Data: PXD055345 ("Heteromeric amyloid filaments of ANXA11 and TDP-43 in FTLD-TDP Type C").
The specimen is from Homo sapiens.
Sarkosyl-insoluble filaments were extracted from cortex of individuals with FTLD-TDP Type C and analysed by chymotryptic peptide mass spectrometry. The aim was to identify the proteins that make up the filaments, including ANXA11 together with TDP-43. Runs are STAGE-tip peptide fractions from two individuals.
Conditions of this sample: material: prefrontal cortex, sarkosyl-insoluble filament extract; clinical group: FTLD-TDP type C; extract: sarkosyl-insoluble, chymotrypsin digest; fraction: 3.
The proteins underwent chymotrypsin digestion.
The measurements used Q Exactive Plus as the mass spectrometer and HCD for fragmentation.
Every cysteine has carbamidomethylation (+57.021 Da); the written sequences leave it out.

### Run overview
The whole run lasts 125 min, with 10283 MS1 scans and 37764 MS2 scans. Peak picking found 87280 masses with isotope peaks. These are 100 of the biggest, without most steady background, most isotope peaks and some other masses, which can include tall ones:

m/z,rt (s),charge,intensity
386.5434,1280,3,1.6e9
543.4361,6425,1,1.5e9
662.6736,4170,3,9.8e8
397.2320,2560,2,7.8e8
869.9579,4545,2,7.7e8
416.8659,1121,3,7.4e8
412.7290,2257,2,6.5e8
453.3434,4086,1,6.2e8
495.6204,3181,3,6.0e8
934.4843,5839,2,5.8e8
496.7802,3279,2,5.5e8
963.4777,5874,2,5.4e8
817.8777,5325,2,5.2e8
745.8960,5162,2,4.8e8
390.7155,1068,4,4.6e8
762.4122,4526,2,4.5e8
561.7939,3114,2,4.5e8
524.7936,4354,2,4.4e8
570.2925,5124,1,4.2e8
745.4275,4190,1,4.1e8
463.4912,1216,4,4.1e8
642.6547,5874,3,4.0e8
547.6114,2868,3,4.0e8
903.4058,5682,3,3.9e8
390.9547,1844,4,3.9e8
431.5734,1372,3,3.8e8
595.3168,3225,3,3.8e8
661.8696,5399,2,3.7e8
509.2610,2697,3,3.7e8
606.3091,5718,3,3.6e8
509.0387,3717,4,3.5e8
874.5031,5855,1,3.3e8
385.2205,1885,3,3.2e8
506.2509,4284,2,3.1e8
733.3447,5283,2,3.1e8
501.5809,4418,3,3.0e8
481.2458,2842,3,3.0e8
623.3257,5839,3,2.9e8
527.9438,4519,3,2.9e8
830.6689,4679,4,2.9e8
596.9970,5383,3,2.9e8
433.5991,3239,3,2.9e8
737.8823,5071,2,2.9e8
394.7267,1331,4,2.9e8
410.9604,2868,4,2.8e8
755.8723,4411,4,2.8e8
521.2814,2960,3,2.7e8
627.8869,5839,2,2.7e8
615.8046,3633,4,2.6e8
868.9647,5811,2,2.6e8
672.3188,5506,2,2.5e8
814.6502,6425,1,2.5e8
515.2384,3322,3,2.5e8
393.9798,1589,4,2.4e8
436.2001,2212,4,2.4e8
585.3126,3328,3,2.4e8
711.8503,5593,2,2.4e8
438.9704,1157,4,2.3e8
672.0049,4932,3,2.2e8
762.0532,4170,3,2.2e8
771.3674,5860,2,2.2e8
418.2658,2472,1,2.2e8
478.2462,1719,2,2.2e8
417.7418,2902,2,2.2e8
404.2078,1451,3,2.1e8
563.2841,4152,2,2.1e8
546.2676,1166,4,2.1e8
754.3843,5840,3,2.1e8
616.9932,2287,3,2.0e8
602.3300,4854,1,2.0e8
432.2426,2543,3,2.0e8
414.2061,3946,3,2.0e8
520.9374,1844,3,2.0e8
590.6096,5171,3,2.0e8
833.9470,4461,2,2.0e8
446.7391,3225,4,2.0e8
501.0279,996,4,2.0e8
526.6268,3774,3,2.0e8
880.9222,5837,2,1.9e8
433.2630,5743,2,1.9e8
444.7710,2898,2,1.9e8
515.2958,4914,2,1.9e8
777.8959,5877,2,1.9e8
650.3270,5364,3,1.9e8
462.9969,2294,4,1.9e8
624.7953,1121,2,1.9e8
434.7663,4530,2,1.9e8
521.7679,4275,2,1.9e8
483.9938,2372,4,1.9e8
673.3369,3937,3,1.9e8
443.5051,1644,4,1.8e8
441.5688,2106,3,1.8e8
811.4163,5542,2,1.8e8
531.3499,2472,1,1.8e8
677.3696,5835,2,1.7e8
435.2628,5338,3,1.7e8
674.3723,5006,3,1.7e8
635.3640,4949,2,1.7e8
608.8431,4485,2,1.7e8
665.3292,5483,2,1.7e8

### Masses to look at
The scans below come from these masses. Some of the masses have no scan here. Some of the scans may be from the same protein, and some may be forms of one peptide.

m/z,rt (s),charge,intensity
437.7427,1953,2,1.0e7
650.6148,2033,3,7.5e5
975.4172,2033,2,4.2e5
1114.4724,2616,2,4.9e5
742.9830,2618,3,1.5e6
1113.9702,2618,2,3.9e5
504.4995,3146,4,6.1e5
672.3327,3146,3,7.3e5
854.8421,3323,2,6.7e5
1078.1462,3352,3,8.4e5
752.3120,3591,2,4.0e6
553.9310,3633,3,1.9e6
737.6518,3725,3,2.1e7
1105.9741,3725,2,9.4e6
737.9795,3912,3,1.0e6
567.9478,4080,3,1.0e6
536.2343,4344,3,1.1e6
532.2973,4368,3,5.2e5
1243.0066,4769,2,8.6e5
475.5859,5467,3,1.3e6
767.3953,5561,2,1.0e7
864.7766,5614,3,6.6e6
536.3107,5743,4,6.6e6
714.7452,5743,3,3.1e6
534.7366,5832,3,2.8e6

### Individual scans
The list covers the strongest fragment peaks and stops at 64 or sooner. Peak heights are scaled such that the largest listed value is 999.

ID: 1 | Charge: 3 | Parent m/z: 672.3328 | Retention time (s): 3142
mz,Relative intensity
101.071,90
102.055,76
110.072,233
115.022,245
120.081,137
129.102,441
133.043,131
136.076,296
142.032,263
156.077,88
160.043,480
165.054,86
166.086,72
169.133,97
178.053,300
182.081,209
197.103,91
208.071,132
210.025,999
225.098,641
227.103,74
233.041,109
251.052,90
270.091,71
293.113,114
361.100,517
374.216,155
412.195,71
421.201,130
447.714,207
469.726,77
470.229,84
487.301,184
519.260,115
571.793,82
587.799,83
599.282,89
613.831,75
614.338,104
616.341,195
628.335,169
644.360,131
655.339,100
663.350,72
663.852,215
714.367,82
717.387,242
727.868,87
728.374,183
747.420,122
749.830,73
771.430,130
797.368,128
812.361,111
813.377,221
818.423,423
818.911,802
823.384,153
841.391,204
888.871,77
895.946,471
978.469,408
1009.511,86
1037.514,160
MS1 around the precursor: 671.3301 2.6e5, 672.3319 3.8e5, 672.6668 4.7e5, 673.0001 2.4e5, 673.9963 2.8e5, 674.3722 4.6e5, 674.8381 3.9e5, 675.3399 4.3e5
Best match: SHPRDFTPVCTTELGRAA (99%)
From: Peroxiredoxin-6 (PRDX6, P30041)
Peak labels:
- 225.098: b2
- 895.946: y16 2+
- 818.423: y8
- 978.469: y9
- 717.387: y7
- 110.072: Imm-H
- 841.391: b7
- 616.341: y6
- 487.301: y5
- 1037.514: b9
- 374.216: y4
- 823.384: b7-H2O
- 120.081: Imm-F
- 133.043: Imm-C(cam)
- 421.201: b7 2+
- 519.260: b9 2+
- 197.103: a2
- 599.282: b10 2+
- 470.229: b8 2+ M+1
- 587.799: y11 2+
- 469.726: b8 2+
- 102.055: Imm-E
- 412.195: b7-H2O 2+

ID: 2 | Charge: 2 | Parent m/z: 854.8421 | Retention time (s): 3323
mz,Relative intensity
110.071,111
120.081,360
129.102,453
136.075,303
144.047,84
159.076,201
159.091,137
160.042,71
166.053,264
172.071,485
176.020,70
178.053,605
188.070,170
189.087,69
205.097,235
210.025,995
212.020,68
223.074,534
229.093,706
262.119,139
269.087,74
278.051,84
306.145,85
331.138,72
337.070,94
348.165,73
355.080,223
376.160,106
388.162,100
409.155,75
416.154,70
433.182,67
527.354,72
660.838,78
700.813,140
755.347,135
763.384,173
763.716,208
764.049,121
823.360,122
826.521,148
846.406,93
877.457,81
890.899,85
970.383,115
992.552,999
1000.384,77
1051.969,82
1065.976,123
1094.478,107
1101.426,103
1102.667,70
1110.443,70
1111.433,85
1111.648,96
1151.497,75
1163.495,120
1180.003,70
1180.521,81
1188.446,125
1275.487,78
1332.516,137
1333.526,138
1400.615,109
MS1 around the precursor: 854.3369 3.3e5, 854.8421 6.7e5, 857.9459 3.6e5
Best match: NGGFGSSMDSKSSGWGM(ox) as its M+1 isotope (99%)
From: TAR DNA-binding protein 43 (TARDBP, Q13148)
Peak labels:
- 229.093: b3
- 223.074: y2
- 172.071: b2
- 120.081: Imm-F
- 166.053: y1
- 159.076: y2-CH4SO
- 262.119: int GGF
- 1333.526: y13 M+1
- 159.091: Imm-W
- 1332.516: y13
- 970.383: y9
- 376.160: b4
- 1101.426: y10
- 388.162: int SGWG
- 1275.487: y12
- 409.155: y3
- 348.165: a4
- 331.138: int SGW
- 416.154: b5-NH3
- 433.182: b5

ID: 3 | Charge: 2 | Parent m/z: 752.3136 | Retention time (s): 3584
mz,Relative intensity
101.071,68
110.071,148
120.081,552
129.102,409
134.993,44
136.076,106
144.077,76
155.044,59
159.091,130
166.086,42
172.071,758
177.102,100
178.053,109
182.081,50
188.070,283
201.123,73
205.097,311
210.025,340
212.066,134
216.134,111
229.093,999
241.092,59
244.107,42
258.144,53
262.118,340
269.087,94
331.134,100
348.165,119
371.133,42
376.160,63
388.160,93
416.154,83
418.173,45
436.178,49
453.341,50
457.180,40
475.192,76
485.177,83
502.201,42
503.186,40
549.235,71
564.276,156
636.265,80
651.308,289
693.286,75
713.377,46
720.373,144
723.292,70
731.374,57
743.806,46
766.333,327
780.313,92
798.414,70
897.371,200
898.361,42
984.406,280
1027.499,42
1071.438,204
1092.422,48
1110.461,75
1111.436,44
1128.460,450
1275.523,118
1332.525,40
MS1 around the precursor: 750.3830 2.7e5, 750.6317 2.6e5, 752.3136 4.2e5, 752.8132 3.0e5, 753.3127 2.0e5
Best match: NGGFGSSMDSKSSGW (99%)
From: TAR DNA-binding protein 43 (TARDBP, Q13148)
Peak labels:
- 229.093: b3
- 172.071: b2
- 120.081: Imm-F
- 1128.460: y11
- 262.118: y2
- 766.333: y7
- 205.097: y1
- 651.308: y6
- 984.406: y9
- 1071.438: y10
- 897.371: y8
- 564.276: y5
- 212.066: b3-NH3
- 159.091: Imm-W
- 348.165: a4
- 1275.523: y12
- 216.134: int SK
- 416.154: b5-NH3
- 144.077: a2
- 376.160: b4
- 155.044: b2-NH3
- 436.178: y4
- 418.173: y4-H2O
- 1111.436: y11-NH3
- 502.201: b6-H2O
- 244.107: y2-H2O
- 503.186: b6-NH3

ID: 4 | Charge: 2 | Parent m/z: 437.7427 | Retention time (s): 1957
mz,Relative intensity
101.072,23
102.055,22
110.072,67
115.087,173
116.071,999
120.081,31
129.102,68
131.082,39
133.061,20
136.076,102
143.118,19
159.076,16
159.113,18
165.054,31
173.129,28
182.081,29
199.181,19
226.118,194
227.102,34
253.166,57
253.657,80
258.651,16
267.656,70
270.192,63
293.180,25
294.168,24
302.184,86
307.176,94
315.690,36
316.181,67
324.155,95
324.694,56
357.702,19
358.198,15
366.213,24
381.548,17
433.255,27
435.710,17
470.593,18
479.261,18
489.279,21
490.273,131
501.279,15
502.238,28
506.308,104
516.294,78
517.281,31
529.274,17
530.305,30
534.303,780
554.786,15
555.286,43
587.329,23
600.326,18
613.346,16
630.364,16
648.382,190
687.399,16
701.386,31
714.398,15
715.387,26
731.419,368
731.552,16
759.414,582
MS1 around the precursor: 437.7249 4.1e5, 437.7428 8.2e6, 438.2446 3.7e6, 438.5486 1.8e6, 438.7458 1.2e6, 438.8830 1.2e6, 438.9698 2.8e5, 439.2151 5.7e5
Best match: LRYTPQP (85%)
From: Peroxiredoxin-6 (PRDX6, P30041)
Peak labels:
- 116.071: y1
- 534.303: b4
- 759.414: b6
- 731.419: a6
- 226.118: y2-H2O
- 506.308: a4
- 136.076: Imm-Y
- 324.155: y3-NH3
- 307.176: b5-H2O 2+
- 516.294: b4-H2O
- 267.656: b4 2+
- 316.181: b5 2+
- 270.192: b2
- 253.166: b2-NH3
- 227.102: y2-NH3
- 517.281: b4-NH3
- 433.255: b3
- 101.072: Imm-Q
- 613.346: b5-H2O
- 258.651: b4-H2O 2+

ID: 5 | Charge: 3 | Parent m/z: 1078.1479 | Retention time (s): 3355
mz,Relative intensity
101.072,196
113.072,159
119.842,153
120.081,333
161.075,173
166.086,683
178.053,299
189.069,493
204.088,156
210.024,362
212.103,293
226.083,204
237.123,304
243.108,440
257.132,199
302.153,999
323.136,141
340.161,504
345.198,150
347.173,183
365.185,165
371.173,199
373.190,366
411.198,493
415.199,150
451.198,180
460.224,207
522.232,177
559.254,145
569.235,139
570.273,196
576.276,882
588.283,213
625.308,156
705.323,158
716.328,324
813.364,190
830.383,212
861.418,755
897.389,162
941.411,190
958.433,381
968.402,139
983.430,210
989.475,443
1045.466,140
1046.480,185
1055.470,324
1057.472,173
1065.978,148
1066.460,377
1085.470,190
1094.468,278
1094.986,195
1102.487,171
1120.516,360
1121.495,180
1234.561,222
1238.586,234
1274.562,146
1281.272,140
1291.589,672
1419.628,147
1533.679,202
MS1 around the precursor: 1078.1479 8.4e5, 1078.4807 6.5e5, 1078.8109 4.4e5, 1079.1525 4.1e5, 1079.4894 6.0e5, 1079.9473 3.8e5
Best match: GMLASQQNQSGPSGNNQNQGNMQREPNQAF (99%)
From: TAR DNA-binding protein 43 (TARDBP, Q13148)
Peak labels:
- 302.153: b3
- 576.276: y5
- 861.418: y7
- 166.086: y1
- 1291.589: y11
- 340.161: int PNQ
- 189.069: b2
- 411.198: int PNQA
- 989.475: y8
- 243.108: int QN
- 958.433: b9
- 373.190: b4
- 1120.516: y9
- 120.081: Imm-F
- 716.328: b7
- 237.123: y2
- 212.103: int PN
- 1094.468: y20 2+
- 1234.561: y10
- 588.283: b6
- 830.383: b8
- 460.224: b5
- 1533.679: y13
- 101.072: Imm-Q
- 570.273: b6-H2O
- 813.364: b8-NH3
- 1085.470: b11-NH3
- 941.411: b9-NH3
- 347.173: y3-H2O
- 1057.472: y19-NH3 2+
- 161.075: a2
- 1102.487: b11
- 365.185: y3
- 705.323: y6
- 1065.978: y19 2+
- 1419.628: y12
- 1274.562: y11-NH3
- 559.254: y5-NH3
- 1045.466: b10

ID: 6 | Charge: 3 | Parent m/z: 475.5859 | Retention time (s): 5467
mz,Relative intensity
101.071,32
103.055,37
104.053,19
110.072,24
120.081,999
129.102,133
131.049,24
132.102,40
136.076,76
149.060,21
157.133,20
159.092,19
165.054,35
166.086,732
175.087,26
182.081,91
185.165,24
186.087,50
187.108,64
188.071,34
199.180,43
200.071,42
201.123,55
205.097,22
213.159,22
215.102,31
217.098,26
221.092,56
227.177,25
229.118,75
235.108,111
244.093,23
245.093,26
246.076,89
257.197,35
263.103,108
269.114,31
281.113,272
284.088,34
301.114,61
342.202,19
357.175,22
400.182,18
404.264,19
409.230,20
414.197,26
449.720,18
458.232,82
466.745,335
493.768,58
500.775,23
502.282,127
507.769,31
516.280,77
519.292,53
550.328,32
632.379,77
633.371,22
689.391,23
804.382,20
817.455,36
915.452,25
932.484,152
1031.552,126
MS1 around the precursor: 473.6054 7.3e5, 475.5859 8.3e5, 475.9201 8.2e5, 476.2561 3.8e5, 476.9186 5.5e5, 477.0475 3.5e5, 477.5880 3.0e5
Best match: KKFDLGQDVIDF (99%)
From: Rab GDP dissociation inhibitor beta (GDI2, P50395)
Peak labels:
- 120.081: Imm-F
- 166.086: y1
- 466.745: b8 2+
- 281.113: y2
- 932.484: b8
- 129.102: b2 2+
- 1031.552: b9
- 263.103: y2-H2O
- 458.232: b8-NH3 2+
- 516.280: b9 2+
- 632.379: b5
- 229.118: int DL
- 187.108: int DV-CO
- 301.114: int GQD
- 201.123: int DL-CO
- 519.292: b4
- 186.087: int GQ
- 817.455: b7
- 257.197: b2
- 101.071: Imm-Q
- 215.102: int DV
- 507.769: b9-NH3 2+
- 414.197: int DLGQ
- 915.452: b8-NH3
- 185.165: int VI-CO
- 244.093: int QD
- 213.159: int VI
- 409.230: b7 2+
- 404.264: b3
- 400.182: int GQDV

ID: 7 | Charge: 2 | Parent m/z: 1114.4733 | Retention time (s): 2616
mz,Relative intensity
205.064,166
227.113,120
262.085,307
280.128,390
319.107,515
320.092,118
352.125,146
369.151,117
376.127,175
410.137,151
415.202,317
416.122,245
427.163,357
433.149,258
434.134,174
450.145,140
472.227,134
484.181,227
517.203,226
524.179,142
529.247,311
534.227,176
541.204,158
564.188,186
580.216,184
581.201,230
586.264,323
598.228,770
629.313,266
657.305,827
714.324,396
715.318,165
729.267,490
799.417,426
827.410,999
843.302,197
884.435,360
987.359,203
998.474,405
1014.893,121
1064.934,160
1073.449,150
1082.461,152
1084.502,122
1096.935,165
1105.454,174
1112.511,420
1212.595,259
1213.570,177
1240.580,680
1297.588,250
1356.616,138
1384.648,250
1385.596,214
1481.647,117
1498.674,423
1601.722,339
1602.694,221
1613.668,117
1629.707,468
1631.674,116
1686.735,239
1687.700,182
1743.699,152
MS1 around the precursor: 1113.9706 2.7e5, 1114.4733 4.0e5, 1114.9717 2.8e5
Best match: GNSRGGGAGLGNNQGSNMGGGM(ox)NF as its M+1 isotope (99%)
From: TAR DNA-binding protein 43 (TARDBP, Q13148)
Peak labels:
- 827.410: b10
- 657.305: b8
- 598.228: y6
- 1240.580: b14
- 319.107: int GM(ox)N
- 729.267: y7
- 1629.707: b18
- 799.417: a10
- 1498.674: b17
- 1112.511: b13
- 998.474: b12
- 714.324: b9
- 280.128: y2
- 884.435: b11
- 427.163: y3
- 1601.722: a18
- 586.264: b7
- 415.202: b4
- 529.247: b6
- 262.085: int M(ox)N
- 629.313: a8
- 1297.588: b15
- 1384.648: b16
- 1686.735: b19
- 581.201: y6-NH3
- 484.181: y4
- 987.359: y10
- 843.302: y8
- 534.227: y6-CH4SO
- 376.127: int GGM(ox)N
- 1105.454: precursor-NH3 2+
- 205.064: int GM(ox)
- 541.204: y5
- 410.137: y3-NH3
- 524.179: y5-NH3
- 472.227: b5
- 1481.647: b17-NH3

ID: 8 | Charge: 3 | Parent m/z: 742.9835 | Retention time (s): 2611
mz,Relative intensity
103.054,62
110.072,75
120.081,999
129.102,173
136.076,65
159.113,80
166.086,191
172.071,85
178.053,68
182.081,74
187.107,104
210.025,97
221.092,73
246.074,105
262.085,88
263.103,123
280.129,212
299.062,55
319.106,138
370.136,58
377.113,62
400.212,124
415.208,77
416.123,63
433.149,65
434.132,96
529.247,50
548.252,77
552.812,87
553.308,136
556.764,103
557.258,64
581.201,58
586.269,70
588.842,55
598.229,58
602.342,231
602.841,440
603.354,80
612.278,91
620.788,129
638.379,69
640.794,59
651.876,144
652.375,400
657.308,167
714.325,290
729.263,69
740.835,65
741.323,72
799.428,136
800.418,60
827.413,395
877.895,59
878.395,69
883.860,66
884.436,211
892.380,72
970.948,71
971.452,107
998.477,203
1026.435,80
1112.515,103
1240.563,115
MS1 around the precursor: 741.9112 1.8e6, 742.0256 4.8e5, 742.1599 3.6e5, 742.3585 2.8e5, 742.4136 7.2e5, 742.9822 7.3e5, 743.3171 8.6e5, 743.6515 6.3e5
Best match: GNSRGGGAGLGNNQGSNMGGGM(ox)NF (90%) / GNSRGGGAGLGNNQGSNM(ox)GGGMNF (5%)
The doubt is over which residue is modified.
From: TAR DNA-binding protein 43 (TARDBP, Q13148)
Peak labels under the best match:
- 120.081: Imm-F
- 827.413: b10
- 714.325: b9
- 280.129: y2
- 884.436: b11
- 998.477: b12
- 166.086: y1
- 657.308: b8
- 319.106: int GM(ox)N
- 620.788: b14 2+
- 263.103: y2-NH3
- 1240.563: b14
- 1112.515: b13
- 556.764: b13 2+
- 612.278: b14-NH3 2+
- 262.085: int M(ox)N
- 172.071: b2
- 415.208: b4
- 548.252: b13-NH3 2+
- 892.380: b21-NH3 2+
- 741.323: b17-NH3 2+
- 586.269: b7
- 729.263: y7
- 740.835: b17-H2O 2+
- 640.794: b15-NH3 2+
- 598.229: y6
- 581.201: y6-NH3
- 529.247: b6

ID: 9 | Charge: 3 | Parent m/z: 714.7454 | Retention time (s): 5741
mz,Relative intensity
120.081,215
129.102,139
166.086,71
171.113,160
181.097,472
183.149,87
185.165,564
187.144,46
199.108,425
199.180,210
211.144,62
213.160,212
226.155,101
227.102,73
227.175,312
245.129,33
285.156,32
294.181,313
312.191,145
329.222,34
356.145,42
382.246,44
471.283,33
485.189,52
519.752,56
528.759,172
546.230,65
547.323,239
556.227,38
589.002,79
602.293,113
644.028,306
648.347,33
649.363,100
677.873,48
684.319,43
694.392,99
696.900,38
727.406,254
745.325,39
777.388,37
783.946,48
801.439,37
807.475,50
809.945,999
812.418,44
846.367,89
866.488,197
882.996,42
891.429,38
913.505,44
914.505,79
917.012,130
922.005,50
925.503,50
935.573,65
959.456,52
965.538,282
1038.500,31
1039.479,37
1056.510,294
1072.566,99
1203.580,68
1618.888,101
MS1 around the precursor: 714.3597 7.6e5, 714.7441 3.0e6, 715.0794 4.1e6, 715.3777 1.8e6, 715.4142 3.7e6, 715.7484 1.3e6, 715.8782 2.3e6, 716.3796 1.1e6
Best match: VLPTIPEEEAKKLFPKGVF (99%)
From: Peroxiredoxin-6 (PRDX6, P30041)
Peak labels:
- 809.945: y14 2+
- 185.165: a2
- 294.181: int LPT-H2O
- 644.028: y17 3+
- 965.538: y17 2+
- 547.323: y5
- 120.081: Imm-F
- 213.160: b2
- 866.488: y15 2+
- 312.191: int LPT
- 917.012: y16 2+
- 1618.888: y14
- 694.392: y6
- 166.086: y1
- 935.573: y8
- 485.189: int PEEE
- 807.475: y7
- 382.246: int PKGV
- 684.319: int PEEEAK
- 356.145: int PEE
- 556.227: int PEEEA
- 696.900: y12 2+
- 801.439: y14-NH3 2+

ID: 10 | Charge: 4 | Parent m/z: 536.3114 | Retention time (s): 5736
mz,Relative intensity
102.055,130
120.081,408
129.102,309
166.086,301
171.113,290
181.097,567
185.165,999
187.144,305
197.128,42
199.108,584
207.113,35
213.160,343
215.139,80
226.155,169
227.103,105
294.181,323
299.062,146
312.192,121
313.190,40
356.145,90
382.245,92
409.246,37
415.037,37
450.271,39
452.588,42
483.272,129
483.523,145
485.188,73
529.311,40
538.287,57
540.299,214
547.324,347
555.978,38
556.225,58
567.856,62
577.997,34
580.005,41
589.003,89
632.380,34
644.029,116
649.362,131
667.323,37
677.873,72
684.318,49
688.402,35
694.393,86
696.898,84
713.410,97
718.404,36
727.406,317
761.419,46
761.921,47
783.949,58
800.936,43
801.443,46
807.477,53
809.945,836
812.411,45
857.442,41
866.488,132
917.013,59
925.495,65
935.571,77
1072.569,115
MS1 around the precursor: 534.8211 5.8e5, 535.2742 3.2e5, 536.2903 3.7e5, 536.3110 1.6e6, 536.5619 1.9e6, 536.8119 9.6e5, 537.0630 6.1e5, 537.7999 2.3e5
Same neutral mass as scan 9, at another charge and at about the same time. Shared peaks include that scan's y6, y7, y8, y12 2+, y14 2+, y15 2+, y16 2+ and y17 3+.
Best match: VLPTIPEEEAKKLFPKGVF (99%)
From: Peroxiredoxin-6 (PRDX6, P30041)
Peak labels:
- 185.165: a2
- 809.945: y14 2+
- 199.108: int PT
- 181.097: int PT-H2O
- 120.081: Imm-F
- 547.324: y5
- 213.160: b2
- 294.181: int LPT-H2O
- 187.144: int TI-CO
- 166.086: y1
- 171.113: int PT-CO
- 540.299: y14 3+
- 226.155: int PK
- 483.523: y17 4+ M+1
- 866.488: y15 2+
- 102.055: Imm-E
- 483.272: y17 4+
- 312.192: int LPT
- 644.029: y17 3+
- 227.103: int PE
- 382.245: int PKGV
- 356.145: int PEE
- 694.393: y6
- 696.898: y12 2+
- 215.139: int TI
- 935.571: y8
- 485.188: int PEEE
- 567.856: y10 2+
- 917.013: y16 2+
- 556.225: int PEEEA
- 538.287: int PTIPE
- 807.477: y7
- 684.318: int PEEEAK
- 761.921: y13 2+ M+1
- 801.443: y14-H2O 2+ M+1
- 761.419: y13 2+
- 800.936: y14-H2O 2+
- 197.128: int TI-H2O
- 450.271: y4
- 409.246: int PTIP
- 632.380: y11 2+
- 577.997: y15 3+

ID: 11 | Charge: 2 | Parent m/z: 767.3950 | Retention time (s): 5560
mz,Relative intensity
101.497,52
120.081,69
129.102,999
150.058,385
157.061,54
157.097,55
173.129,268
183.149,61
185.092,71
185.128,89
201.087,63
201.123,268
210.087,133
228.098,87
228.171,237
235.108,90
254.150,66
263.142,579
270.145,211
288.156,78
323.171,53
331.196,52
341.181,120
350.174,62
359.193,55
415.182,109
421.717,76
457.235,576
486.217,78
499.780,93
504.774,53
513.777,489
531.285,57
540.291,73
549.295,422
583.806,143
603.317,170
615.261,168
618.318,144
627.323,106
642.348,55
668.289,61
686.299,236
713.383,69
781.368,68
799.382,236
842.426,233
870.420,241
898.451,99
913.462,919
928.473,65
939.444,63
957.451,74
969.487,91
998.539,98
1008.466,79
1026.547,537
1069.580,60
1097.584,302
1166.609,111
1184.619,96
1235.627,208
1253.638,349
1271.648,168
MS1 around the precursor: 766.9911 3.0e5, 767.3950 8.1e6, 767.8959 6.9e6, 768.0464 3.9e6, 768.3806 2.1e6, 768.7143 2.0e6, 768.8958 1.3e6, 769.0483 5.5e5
Best match: KVPSTEAEALASSLM (99%)
From: Rab GDP dissociation inhibitor beta (GDI2, P50395)
Peak labels:
- 913.462: b9
- 263.142: y2
- 457.235: b9 2+
- 1026.547: b10
- 513.777: b10 2+
- 549.295: b11 2+
- 150.058: y1
- 1253.638: b13-H2O
- 1097.584: b11
- 201.123: int SL
- 173.129: int SL-CO
- 228.171: b2
- 842.426: b8
- 270.145: int SSL-H2O
- 603.317: y6-H2O
- 615.261: int PSTEAE
- 1271.648: b13
- 583.806: b12-H2O 2+
- 1166.609: b12-H2O
- 415.182: int PSTE
- 627.323: b13-H2O 2+
- 1184.619: b12
- 185.128: int AL
- 486.217: int PSTEA
- 288.156: int SSL
- 421.717: b8 2+
- 540.291: b11-H2O 2+
- 185.092: int PS
- 713.383: b7
- 201.087: int EA
- 350.174: y3
- 157.097: int PS-CO
- 642.348: b6
- 359.193: int LASS
- 504.774: b10-H2O 2+

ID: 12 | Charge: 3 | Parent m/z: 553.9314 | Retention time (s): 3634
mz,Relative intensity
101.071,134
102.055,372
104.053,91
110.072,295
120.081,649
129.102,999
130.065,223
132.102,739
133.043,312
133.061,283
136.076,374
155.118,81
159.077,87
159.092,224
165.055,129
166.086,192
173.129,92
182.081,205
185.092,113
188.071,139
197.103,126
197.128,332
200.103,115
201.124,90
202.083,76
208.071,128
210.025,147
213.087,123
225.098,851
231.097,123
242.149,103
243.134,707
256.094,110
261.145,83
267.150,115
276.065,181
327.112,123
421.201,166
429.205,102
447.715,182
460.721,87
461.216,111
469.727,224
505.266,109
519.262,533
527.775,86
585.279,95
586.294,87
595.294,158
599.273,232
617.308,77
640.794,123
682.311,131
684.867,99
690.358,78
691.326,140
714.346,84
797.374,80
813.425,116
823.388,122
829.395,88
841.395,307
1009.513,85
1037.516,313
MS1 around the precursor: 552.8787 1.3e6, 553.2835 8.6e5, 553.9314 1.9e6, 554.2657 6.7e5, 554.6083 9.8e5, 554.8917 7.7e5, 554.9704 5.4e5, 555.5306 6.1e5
Compared with scan 1, this peptide measures about 355.20 Da lighter. Recurring here: scan 1's b2, b7, b7 2+, b8 2+, b9, b9 2+ and b10 2+. Shifted by that mass: scan 1's y5 to 132.102 (y1 here), y6 to 261.145 (y2 here).
Best match: SHPRDFTPVCTTEL (99%)
From: Peroxiredoxin-6 (PRDX6, P30041)
Peak labels:
- 225.098: b2
- 132.102: y1
- 243.134: y2-H2O
- 120.081: Imm-F
- 519.262: b9 2+
- 102.055: Imm-E
- 197.128: int PV
- 1037.516: b9
- 133.043: Imm-C(cam)
- 841.395: b7
- 110.072: Imm-H
- 599.273: b10 2+
- 469.727: b8 2+
- 421.201: b7 2+
- 691.326: b12-H2O 2+
- 197.103: a2
- 213.087: int TE-H2O
- 640.794: b11-H2O 2+
- 231.097: int TE
- 823.388: b7-H2O
- 461.216: b8-NH3 2+
- 460.721: b8-H2O 2+
- 261.145: y2
- 617.308: int PRDFT

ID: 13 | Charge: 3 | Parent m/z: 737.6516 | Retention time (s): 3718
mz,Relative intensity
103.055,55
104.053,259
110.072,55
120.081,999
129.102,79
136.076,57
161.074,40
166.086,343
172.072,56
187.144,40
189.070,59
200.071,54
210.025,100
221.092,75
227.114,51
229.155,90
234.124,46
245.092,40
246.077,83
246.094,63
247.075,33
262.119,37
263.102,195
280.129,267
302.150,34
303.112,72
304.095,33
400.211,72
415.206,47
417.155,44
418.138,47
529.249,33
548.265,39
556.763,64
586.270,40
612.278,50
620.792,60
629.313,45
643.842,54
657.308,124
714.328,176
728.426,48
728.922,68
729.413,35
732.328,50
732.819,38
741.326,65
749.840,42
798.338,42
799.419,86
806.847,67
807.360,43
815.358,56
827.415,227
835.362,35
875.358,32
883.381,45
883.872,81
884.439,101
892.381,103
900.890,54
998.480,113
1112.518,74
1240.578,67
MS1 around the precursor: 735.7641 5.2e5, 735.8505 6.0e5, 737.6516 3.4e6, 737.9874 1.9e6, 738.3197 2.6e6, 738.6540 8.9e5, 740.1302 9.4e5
Relative to scan 8, this peptide measures about 16.00 Da lighter. Recurring here: that scan's b11, b12, b13, b13 2+, b14, b14 2+, y1 and y2.
Best match: GNSRGGGAGLGNNQGSNMGGGMNF (99%)
From: TAR DNA-binding protein 43 (TARDBP, Q13148)
Peak labels:
- 120.081: Imm-F
- 166.086: y1
- 280.129: y2
- 104.053: Imm-M
- 827.415: b10
- 263.102: y2-NH3
- 714.328: b9
- 657.308: b8
- 998.480: b12
- 892.381: b21-NH3 2+
- 884.439: b11
- 799.419: a10
- 1112.518: b13
- 303.112: int NMG
- 806.847: b18-NH3 2+
- 1240.578: b14
- 741.326: b17-NH3 2+
- 556.763: b13 2+
- 620.792: b14 2+
- 189.070: int MG
- 815.358: b18 2+
- 172.072: b2
- 900.890: b21 2+
- 612.278: b14-NH3 2+
- 415.206: b4
- 629.313: a8
- 749.840: b17 2+
- 586.270: b7
- 161.074: int MG-CO
- 262.119: y2-H2O
- 835.362: b19-NH3 2+
- 529.249: b6

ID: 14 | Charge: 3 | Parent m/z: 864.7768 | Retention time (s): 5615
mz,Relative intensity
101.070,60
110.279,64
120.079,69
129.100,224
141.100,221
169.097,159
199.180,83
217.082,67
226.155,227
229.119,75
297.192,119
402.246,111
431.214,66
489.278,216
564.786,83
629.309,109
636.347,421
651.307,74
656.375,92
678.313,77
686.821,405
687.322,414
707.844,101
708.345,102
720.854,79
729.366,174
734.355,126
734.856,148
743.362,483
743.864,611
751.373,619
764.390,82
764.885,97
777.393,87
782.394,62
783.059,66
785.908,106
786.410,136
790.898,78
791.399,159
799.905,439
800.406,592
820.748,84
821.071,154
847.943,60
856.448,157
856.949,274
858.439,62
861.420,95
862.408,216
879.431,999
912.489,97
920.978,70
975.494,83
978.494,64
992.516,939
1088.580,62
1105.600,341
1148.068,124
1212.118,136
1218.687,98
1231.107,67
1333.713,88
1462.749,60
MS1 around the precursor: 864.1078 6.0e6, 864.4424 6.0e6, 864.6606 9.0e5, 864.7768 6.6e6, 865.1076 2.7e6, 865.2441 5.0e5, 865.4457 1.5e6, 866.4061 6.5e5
Best match: APKGSSKQQSEEDLLLQDFSRNL as its M+2 isotope (90%)
Peak labels:
- 879.431: y7
- 992.516: y8
- 751.373: y6
- 743.864: b14 2+ M+1
- 800.406: b15 2+ M+1
- 743.362: b14 2+
- 799.905: b15 2+
- 636.347: y5
- 687.322: b13 2+ M+1
- 686.821: b13 2+
- 1105.600: y9
- 856.949: b16 2+ M+1
- 226.155: int PK
- 141.100: a2
- 862.408: y7-NH3
- 489.278: y4
- 169.097: b2
- 791.399: b15-NH3 2+
- 856.448: b16 2+
- 734.856: b14-NH3 2+
- 297.192: b3
- 402.246: y3
- 629.309: b12 2+
- 1218.687: y10
- 912.489: b9
- 861.420: y7-H2O
- 656.375: b7
- 1333.713: y11
- 975.494: y8-NH3
- 564.786: b11 2+
- 790.898: b15-H2O 2+
- 678.313: b13-NH3 2+
- 229.119: y2-NH3
- 120.079: Imm-F
- 217.082: int SE
- 431.214: y7-H2O 2+
- 858.439: precursor-NH3 3+
- 1088.580: y9-NH3
- 1462.749: y12
- 101.070: Imm-Q

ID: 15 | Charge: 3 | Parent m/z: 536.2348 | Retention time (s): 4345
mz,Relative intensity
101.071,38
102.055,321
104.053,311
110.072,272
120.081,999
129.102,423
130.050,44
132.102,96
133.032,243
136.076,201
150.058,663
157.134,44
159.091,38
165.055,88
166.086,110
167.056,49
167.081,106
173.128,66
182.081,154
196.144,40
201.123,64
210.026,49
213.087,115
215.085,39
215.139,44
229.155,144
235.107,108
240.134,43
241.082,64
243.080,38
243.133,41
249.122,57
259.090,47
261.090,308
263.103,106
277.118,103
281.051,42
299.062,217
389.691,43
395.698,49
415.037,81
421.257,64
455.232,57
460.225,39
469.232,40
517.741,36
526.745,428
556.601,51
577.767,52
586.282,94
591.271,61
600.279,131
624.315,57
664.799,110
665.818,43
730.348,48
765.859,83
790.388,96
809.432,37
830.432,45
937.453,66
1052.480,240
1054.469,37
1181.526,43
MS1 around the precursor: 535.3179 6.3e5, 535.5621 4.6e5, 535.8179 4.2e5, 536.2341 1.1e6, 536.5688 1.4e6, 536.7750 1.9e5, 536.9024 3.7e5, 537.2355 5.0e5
Best match: KRMTGSEFDFEEM (99%)
From: Rab GDP dissociation inhibitor beta (GDI2, P50395)
Peak labels:
- 120.081: Imm-F
- 150.058: y1
- 526.745: b9 2+
- 102.055: Imm-E
- 104.053: Imm-M
- 261.090: y2-H2O
- 1052.480: b9
- 600.279: b10 2+
- 664.799: b11 2+
- 235.107: int FD-CO
- 263.103: int FD
- 277.118: int EF
- 790.388: b7
- 937.453: b8
- 241.082: int EE-H2O
- 591.271: b10-H2O 2+
- 249.122: int EF-CO
- 395.698: b7 2+
- 259.090: int EE
- 469.232: b8 2+
- 460.225: b8-H2O 2+
- 517.741: b9-H2O 2+

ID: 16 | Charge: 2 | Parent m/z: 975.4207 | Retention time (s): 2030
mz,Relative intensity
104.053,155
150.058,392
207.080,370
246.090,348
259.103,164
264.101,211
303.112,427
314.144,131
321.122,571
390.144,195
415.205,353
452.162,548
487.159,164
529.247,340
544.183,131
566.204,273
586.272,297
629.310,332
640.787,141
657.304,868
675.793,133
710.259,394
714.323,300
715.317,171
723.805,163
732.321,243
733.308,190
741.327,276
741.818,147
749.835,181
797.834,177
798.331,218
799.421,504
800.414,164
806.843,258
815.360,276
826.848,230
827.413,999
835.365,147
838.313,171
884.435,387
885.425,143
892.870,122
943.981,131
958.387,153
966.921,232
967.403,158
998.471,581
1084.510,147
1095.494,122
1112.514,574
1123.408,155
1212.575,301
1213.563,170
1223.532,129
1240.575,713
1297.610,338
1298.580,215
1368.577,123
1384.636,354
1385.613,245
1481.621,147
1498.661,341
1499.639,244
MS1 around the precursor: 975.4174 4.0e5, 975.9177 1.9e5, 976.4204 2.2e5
Relative to scan 13, the neutral mass is about 261.11 Da lighter. Recurring here: that scan's b9, b10, b11, b12, b13, b14, b17 2+ and b18 2+.
Best match: GNSRGGGAGLGNNQGSNMGGGM (99%)
From: TAR DNA-binding protein 43 (TARDBP, Q13148)
Peak labels:
- 827.413: b10
- 657.304: b8
- 1240.575: b14
- 998.471: b12
- 1112.514: b13
- 321.122: y4
- 452.162: y5
- 303.112: y4-H2O
- 710.259: y8
- 150.058: y1
- 884.435: b11
- 207.080: y2
- 1384.636: b16
- 415.205: b4
- 246.090: y3-H2O
- 1498.661: b17
- 529.247: b6
- 1297.610: b15
- 629.310: a8
- 1212.575: a14
- 714.323: b9
- 586.272: b7
- 741.327: b17-NH3 2+
- 815.360: b18 2+
- 566.204: y6
- 806.843: b18-NH3 2+
- 264.101: y3
- 390.144: int GSNM
- 749.835: b17 2+
- 838.313: y9
- 259.103: b3
- 104.053: Imm-M
- 1123.408: y12
- 835.365: b19-NH3 2+
- 1481.621: b17-NH3
- 640.787: b15-NH3 2+
- 1223.532: b14-NH3
- 1095.494: b13-NH3

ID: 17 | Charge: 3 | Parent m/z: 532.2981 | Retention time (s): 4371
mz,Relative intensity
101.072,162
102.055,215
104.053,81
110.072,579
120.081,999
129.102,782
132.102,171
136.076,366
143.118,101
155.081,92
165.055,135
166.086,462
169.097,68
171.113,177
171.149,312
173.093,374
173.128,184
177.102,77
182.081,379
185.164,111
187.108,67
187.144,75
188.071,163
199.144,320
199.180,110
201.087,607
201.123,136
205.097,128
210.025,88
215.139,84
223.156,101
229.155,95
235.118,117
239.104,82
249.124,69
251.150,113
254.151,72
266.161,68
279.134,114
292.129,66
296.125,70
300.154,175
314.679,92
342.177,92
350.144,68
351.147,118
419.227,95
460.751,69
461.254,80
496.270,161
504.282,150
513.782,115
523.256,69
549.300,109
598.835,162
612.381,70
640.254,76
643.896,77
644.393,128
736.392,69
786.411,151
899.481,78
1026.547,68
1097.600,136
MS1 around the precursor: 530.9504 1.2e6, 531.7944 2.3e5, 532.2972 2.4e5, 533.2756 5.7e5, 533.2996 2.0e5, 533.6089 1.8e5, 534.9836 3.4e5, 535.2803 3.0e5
Best match: AEVVVASENSVHKLL (99%)
From: Cleavage and polyadenylation specificity factor subunit 7 (CPSF7, Q8N684)
Peak labels:
- 201.087: b2
- 110.072: Imm-H
- 173.093: a2
- 102.055: Imm-E
- 300.154: b3
- 132.102: y1
- 598.835: y11 2+
- 1097.600: y10
- 513.782: y9 2+
- 549.300: y10 2+
- 187.144: y3 2+
- 1026.547: y9

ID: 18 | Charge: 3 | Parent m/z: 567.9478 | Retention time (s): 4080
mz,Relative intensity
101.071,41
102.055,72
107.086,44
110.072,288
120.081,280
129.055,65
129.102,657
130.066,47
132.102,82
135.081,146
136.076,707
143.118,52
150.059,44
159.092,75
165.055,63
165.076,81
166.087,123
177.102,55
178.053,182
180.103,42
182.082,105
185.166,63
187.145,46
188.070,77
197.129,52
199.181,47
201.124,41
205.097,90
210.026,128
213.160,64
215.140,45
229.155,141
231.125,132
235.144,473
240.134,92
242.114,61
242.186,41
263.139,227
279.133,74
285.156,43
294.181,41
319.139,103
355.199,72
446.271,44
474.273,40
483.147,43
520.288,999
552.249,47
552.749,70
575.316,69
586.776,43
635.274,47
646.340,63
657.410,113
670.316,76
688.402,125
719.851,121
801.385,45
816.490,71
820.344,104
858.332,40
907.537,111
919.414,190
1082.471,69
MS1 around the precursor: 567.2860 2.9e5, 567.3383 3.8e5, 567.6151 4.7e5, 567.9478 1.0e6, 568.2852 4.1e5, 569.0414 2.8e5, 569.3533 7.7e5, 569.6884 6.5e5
Best match: VYVANFDEKDPRTF as its M+1 isotope (90%)
From: Rab GDP dissociation inhibitor beta (GDI2, P50395)
Peak labels:
- 520.288: y4
- 136.076: Imm-Y
- 235.144: a2
- 120.081: Imm-F
- 263.139: b2
- 166.087: y1
- 719.851: y12 2+
- 670.316: y11 2+
- 102.055: Imm-E
- 801.385: y13 2+
- 285.156: int VAN

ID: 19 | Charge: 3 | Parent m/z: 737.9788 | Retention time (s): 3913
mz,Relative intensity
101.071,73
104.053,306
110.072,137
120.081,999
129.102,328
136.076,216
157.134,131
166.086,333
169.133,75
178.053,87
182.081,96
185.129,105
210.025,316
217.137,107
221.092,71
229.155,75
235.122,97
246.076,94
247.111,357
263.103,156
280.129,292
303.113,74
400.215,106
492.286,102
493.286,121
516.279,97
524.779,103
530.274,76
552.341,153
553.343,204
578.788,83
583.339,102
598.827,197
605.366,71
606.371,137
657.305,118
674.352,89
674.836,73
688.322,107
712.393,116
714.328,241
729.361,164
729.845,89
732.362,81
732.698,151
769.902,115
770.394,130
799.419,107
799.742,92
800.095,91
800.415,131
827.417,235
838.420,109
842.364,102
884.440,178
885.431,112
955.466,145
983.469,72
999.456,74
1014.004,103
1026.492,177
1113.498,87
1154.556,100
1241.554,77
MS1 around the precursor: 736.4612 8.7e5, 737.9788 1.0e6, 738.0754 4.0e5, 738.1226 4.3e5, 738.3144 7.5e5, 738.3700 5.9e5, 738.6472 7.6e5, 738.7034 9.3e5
Relative to scan 13, this peptide measures about 0.98 Da heavier. The peaks in common include scan 13's b8, b9, b10, b11, y1 and y2. Shifted by that mass: scan 13's b12 to 999.456, b13 to 1113.498, b14 to 1241.554.
Best match: GNSRGGGAGLGN(deam)NQGSNMGGGMNF (80%) / GNSRGGGAGLGNN(deam)QGSNMGGGMNF (5%)
The doubt is over which residue is modified.
From: TAR DNA-binding protein 43 (TARDBP, Q13148)
Peak labels under the best match:
- 120.081: Imm-F
- 166.086: y1
- 104.053: Imm-M
- 280.129: y2
- 714.328: b9
- 827.417: b10
- 884.440: b11
- 263.103: y2-NH3
- 657.305: b8
- 799.419: a10
- 1113.498: b13
- 1241.554: b14
- 303.113: int NMG
- 999.456: b12
- 101.071: Imm-Q

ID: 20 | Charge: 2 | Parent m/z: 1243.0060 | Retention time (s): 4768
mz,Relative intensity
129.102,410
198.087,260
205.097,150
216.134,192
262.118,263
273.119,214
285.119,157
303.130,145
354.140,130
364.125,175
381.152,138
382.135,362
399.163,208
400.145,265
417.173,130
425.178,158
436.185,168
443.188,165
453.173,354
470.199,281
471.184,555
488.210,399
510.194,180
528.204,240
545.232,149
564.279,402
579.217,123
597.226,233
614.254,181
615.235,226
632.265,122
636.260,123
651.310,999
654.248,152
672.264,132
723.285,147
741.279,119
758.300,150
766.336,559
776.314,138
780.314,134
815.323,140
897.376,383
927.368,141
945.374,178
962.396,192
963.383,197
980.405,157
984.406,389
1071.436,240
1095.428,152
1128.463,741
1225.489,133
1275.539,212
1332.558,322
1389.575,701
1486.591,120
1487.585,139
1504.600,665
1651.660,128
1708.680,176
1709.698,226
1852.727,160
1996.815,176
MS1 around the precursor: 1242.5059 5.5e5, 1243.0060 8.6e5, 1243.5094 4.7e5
Best match: GSASNAGSGSGFN(deam)GGFGSSMDSKSSGW as its M+1 isotope (90%)
From: TAR DNA-binding protein 43 (TARDBP, Q13148)
Peak labels:
- 651.310: y6
- 1128.463: y11
- 1389.575: y14
- 1504.600: y15
- 766.336: y7
- 471.184: b6-NH3
- 564.279: y5
- 488.210: b6
- 984.406: y9
- 897.376: y8
- 1332.558: y13
- 470.199: b6-H2O
- 400.145: b5-NH3
- 262.118: y2
- 198.087: b3-H2O
- 528.204: b7-NH3
- 1071.436: y10
- 1709.698: y17 M+1
- 615.235: b8-NH3
- 273.119: int ASN
- 1275.539: y12
- 399.163: b5-H2O
- 963.383: b12-NH3
- 216.134: int SK
- 962.396: b12-H2O
- 614.254: b8-H2O
- 1708.680: y17
- 1996.815: y21
- 436.185: y4
- 1852.727: y19
- 980.405: b12
- 285.119: b4-H2O
- 1095.428: b13
- 205.097: y1
- 758.300: b10-H2O
- 545.232: b7
- 303.130: b4
- 815.323: b11-H2O
- 1487.585: y15-NH3
- 776.314: b10
- 672.264: b9-NH3
- 417.173: b5
- 1651.660: y16
- 632.265: b8
- 1486.591: y15-H2O

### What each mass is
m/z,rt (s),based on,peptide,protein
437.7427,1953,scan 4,LRYTPQP,PRDX6
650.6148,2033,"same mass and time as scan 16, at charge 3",GNSRGGGAGLGNNQGSNMGGGM,TARDBP
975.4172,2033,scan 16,GNSRGGGAGLGNNQGSNMGGGM,TARDBP
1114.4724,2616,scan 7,GNSRGGGAGLGNNQGSNMGGGM(ox)NF as its M+1 isotope,TARDBP
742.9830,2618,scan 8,GNSRGGGAGLGNNQGSNMGGGM(ox)NF (site uncertain),TARDBP
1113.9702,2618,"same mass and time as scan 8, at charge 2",GNSRGGGAGLGNNQGSNMGGGM(ox)NF (site uncertain),TARDBP
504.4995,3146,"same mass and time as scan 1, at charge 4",SHPRDFTPVCTTELGRAA,PRDX6
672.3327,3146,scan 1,SHPRDFTPVCTTELGRAA,PRDX6
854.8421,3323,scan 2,NGGFGSSMDSKSSGWGM(ox) as its M+1 isotope,TARDBP
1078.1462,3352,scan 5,GMLASQQNQSGPSGNNQNQGNMQREPNQAF,TARDBP
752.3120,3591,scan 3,NGGFGSSMDSKSSGW,TARDBP
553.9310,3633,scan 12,SHPRDFTPVCTTEL,PRDX6
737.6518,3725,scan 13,GNSRGGGAGLGNNQGSNMGGGMNF,TARDBP
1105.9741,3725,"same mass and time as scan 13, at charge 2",GNSRGGGAGLGNNQGSNMGGGMNF,TARDBP
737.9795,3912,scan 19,GNSRGGGAGLGN(deam)NQGSNMGGGMNF (site uncertain),TARDBP
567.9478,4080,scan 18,VYVANFDEKDPRTF as its M+1 isotope,GDI2
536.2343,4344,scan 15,KRMTGSEFDFEEM,GDI2
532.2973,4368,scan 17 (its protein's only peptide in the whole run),AEVVVASENSVHKLL,CPSF7 (rests on one peptide)
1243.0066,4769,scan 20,GSASNAGSGSGFN(deam)GGFGSSMDSKSSGW as its M+1 isotope,TARDBP
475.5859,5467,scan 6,KKFDLGQDVIDF,GDI2
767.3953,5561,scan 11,KVPSTEAEALASSLM,GDI2
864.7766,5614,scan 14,APKGSSKQQSEEDLLLQDFSRNL as its M+2 isotope,-
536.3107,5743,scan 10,VLPTIPEEEAKKLFPKGVF,PRDX6
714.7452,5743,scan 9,VLPTIPEEEAKKLFPKGVF,PRDX6
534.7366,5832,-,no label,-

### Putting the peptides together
- Scans 1, 4, 9, 10 and 12: 4 peptides of Peroxiredoxin-6 (PRDX6, P30041). These scans cover residues 38-55, 189-207 and 218-224 of its 224 residues.
- Scans 2, 3, 5, 7, 8, 13, 16, 19 and 20: 6 peptides of TAR DNA-binding protein 43 (TARDBP, Q13148). These scans cover residues 290-313, 338-367 and 386-414 of its 414 residues.
- Scans 6, 11, 15 and 18: 4 peptides of Rab GDP dissociation inhibitor beta (GDI2, P50395). These scans cover residues 118-132, 145-158, 173-184 and 422-434 of its 445 residues.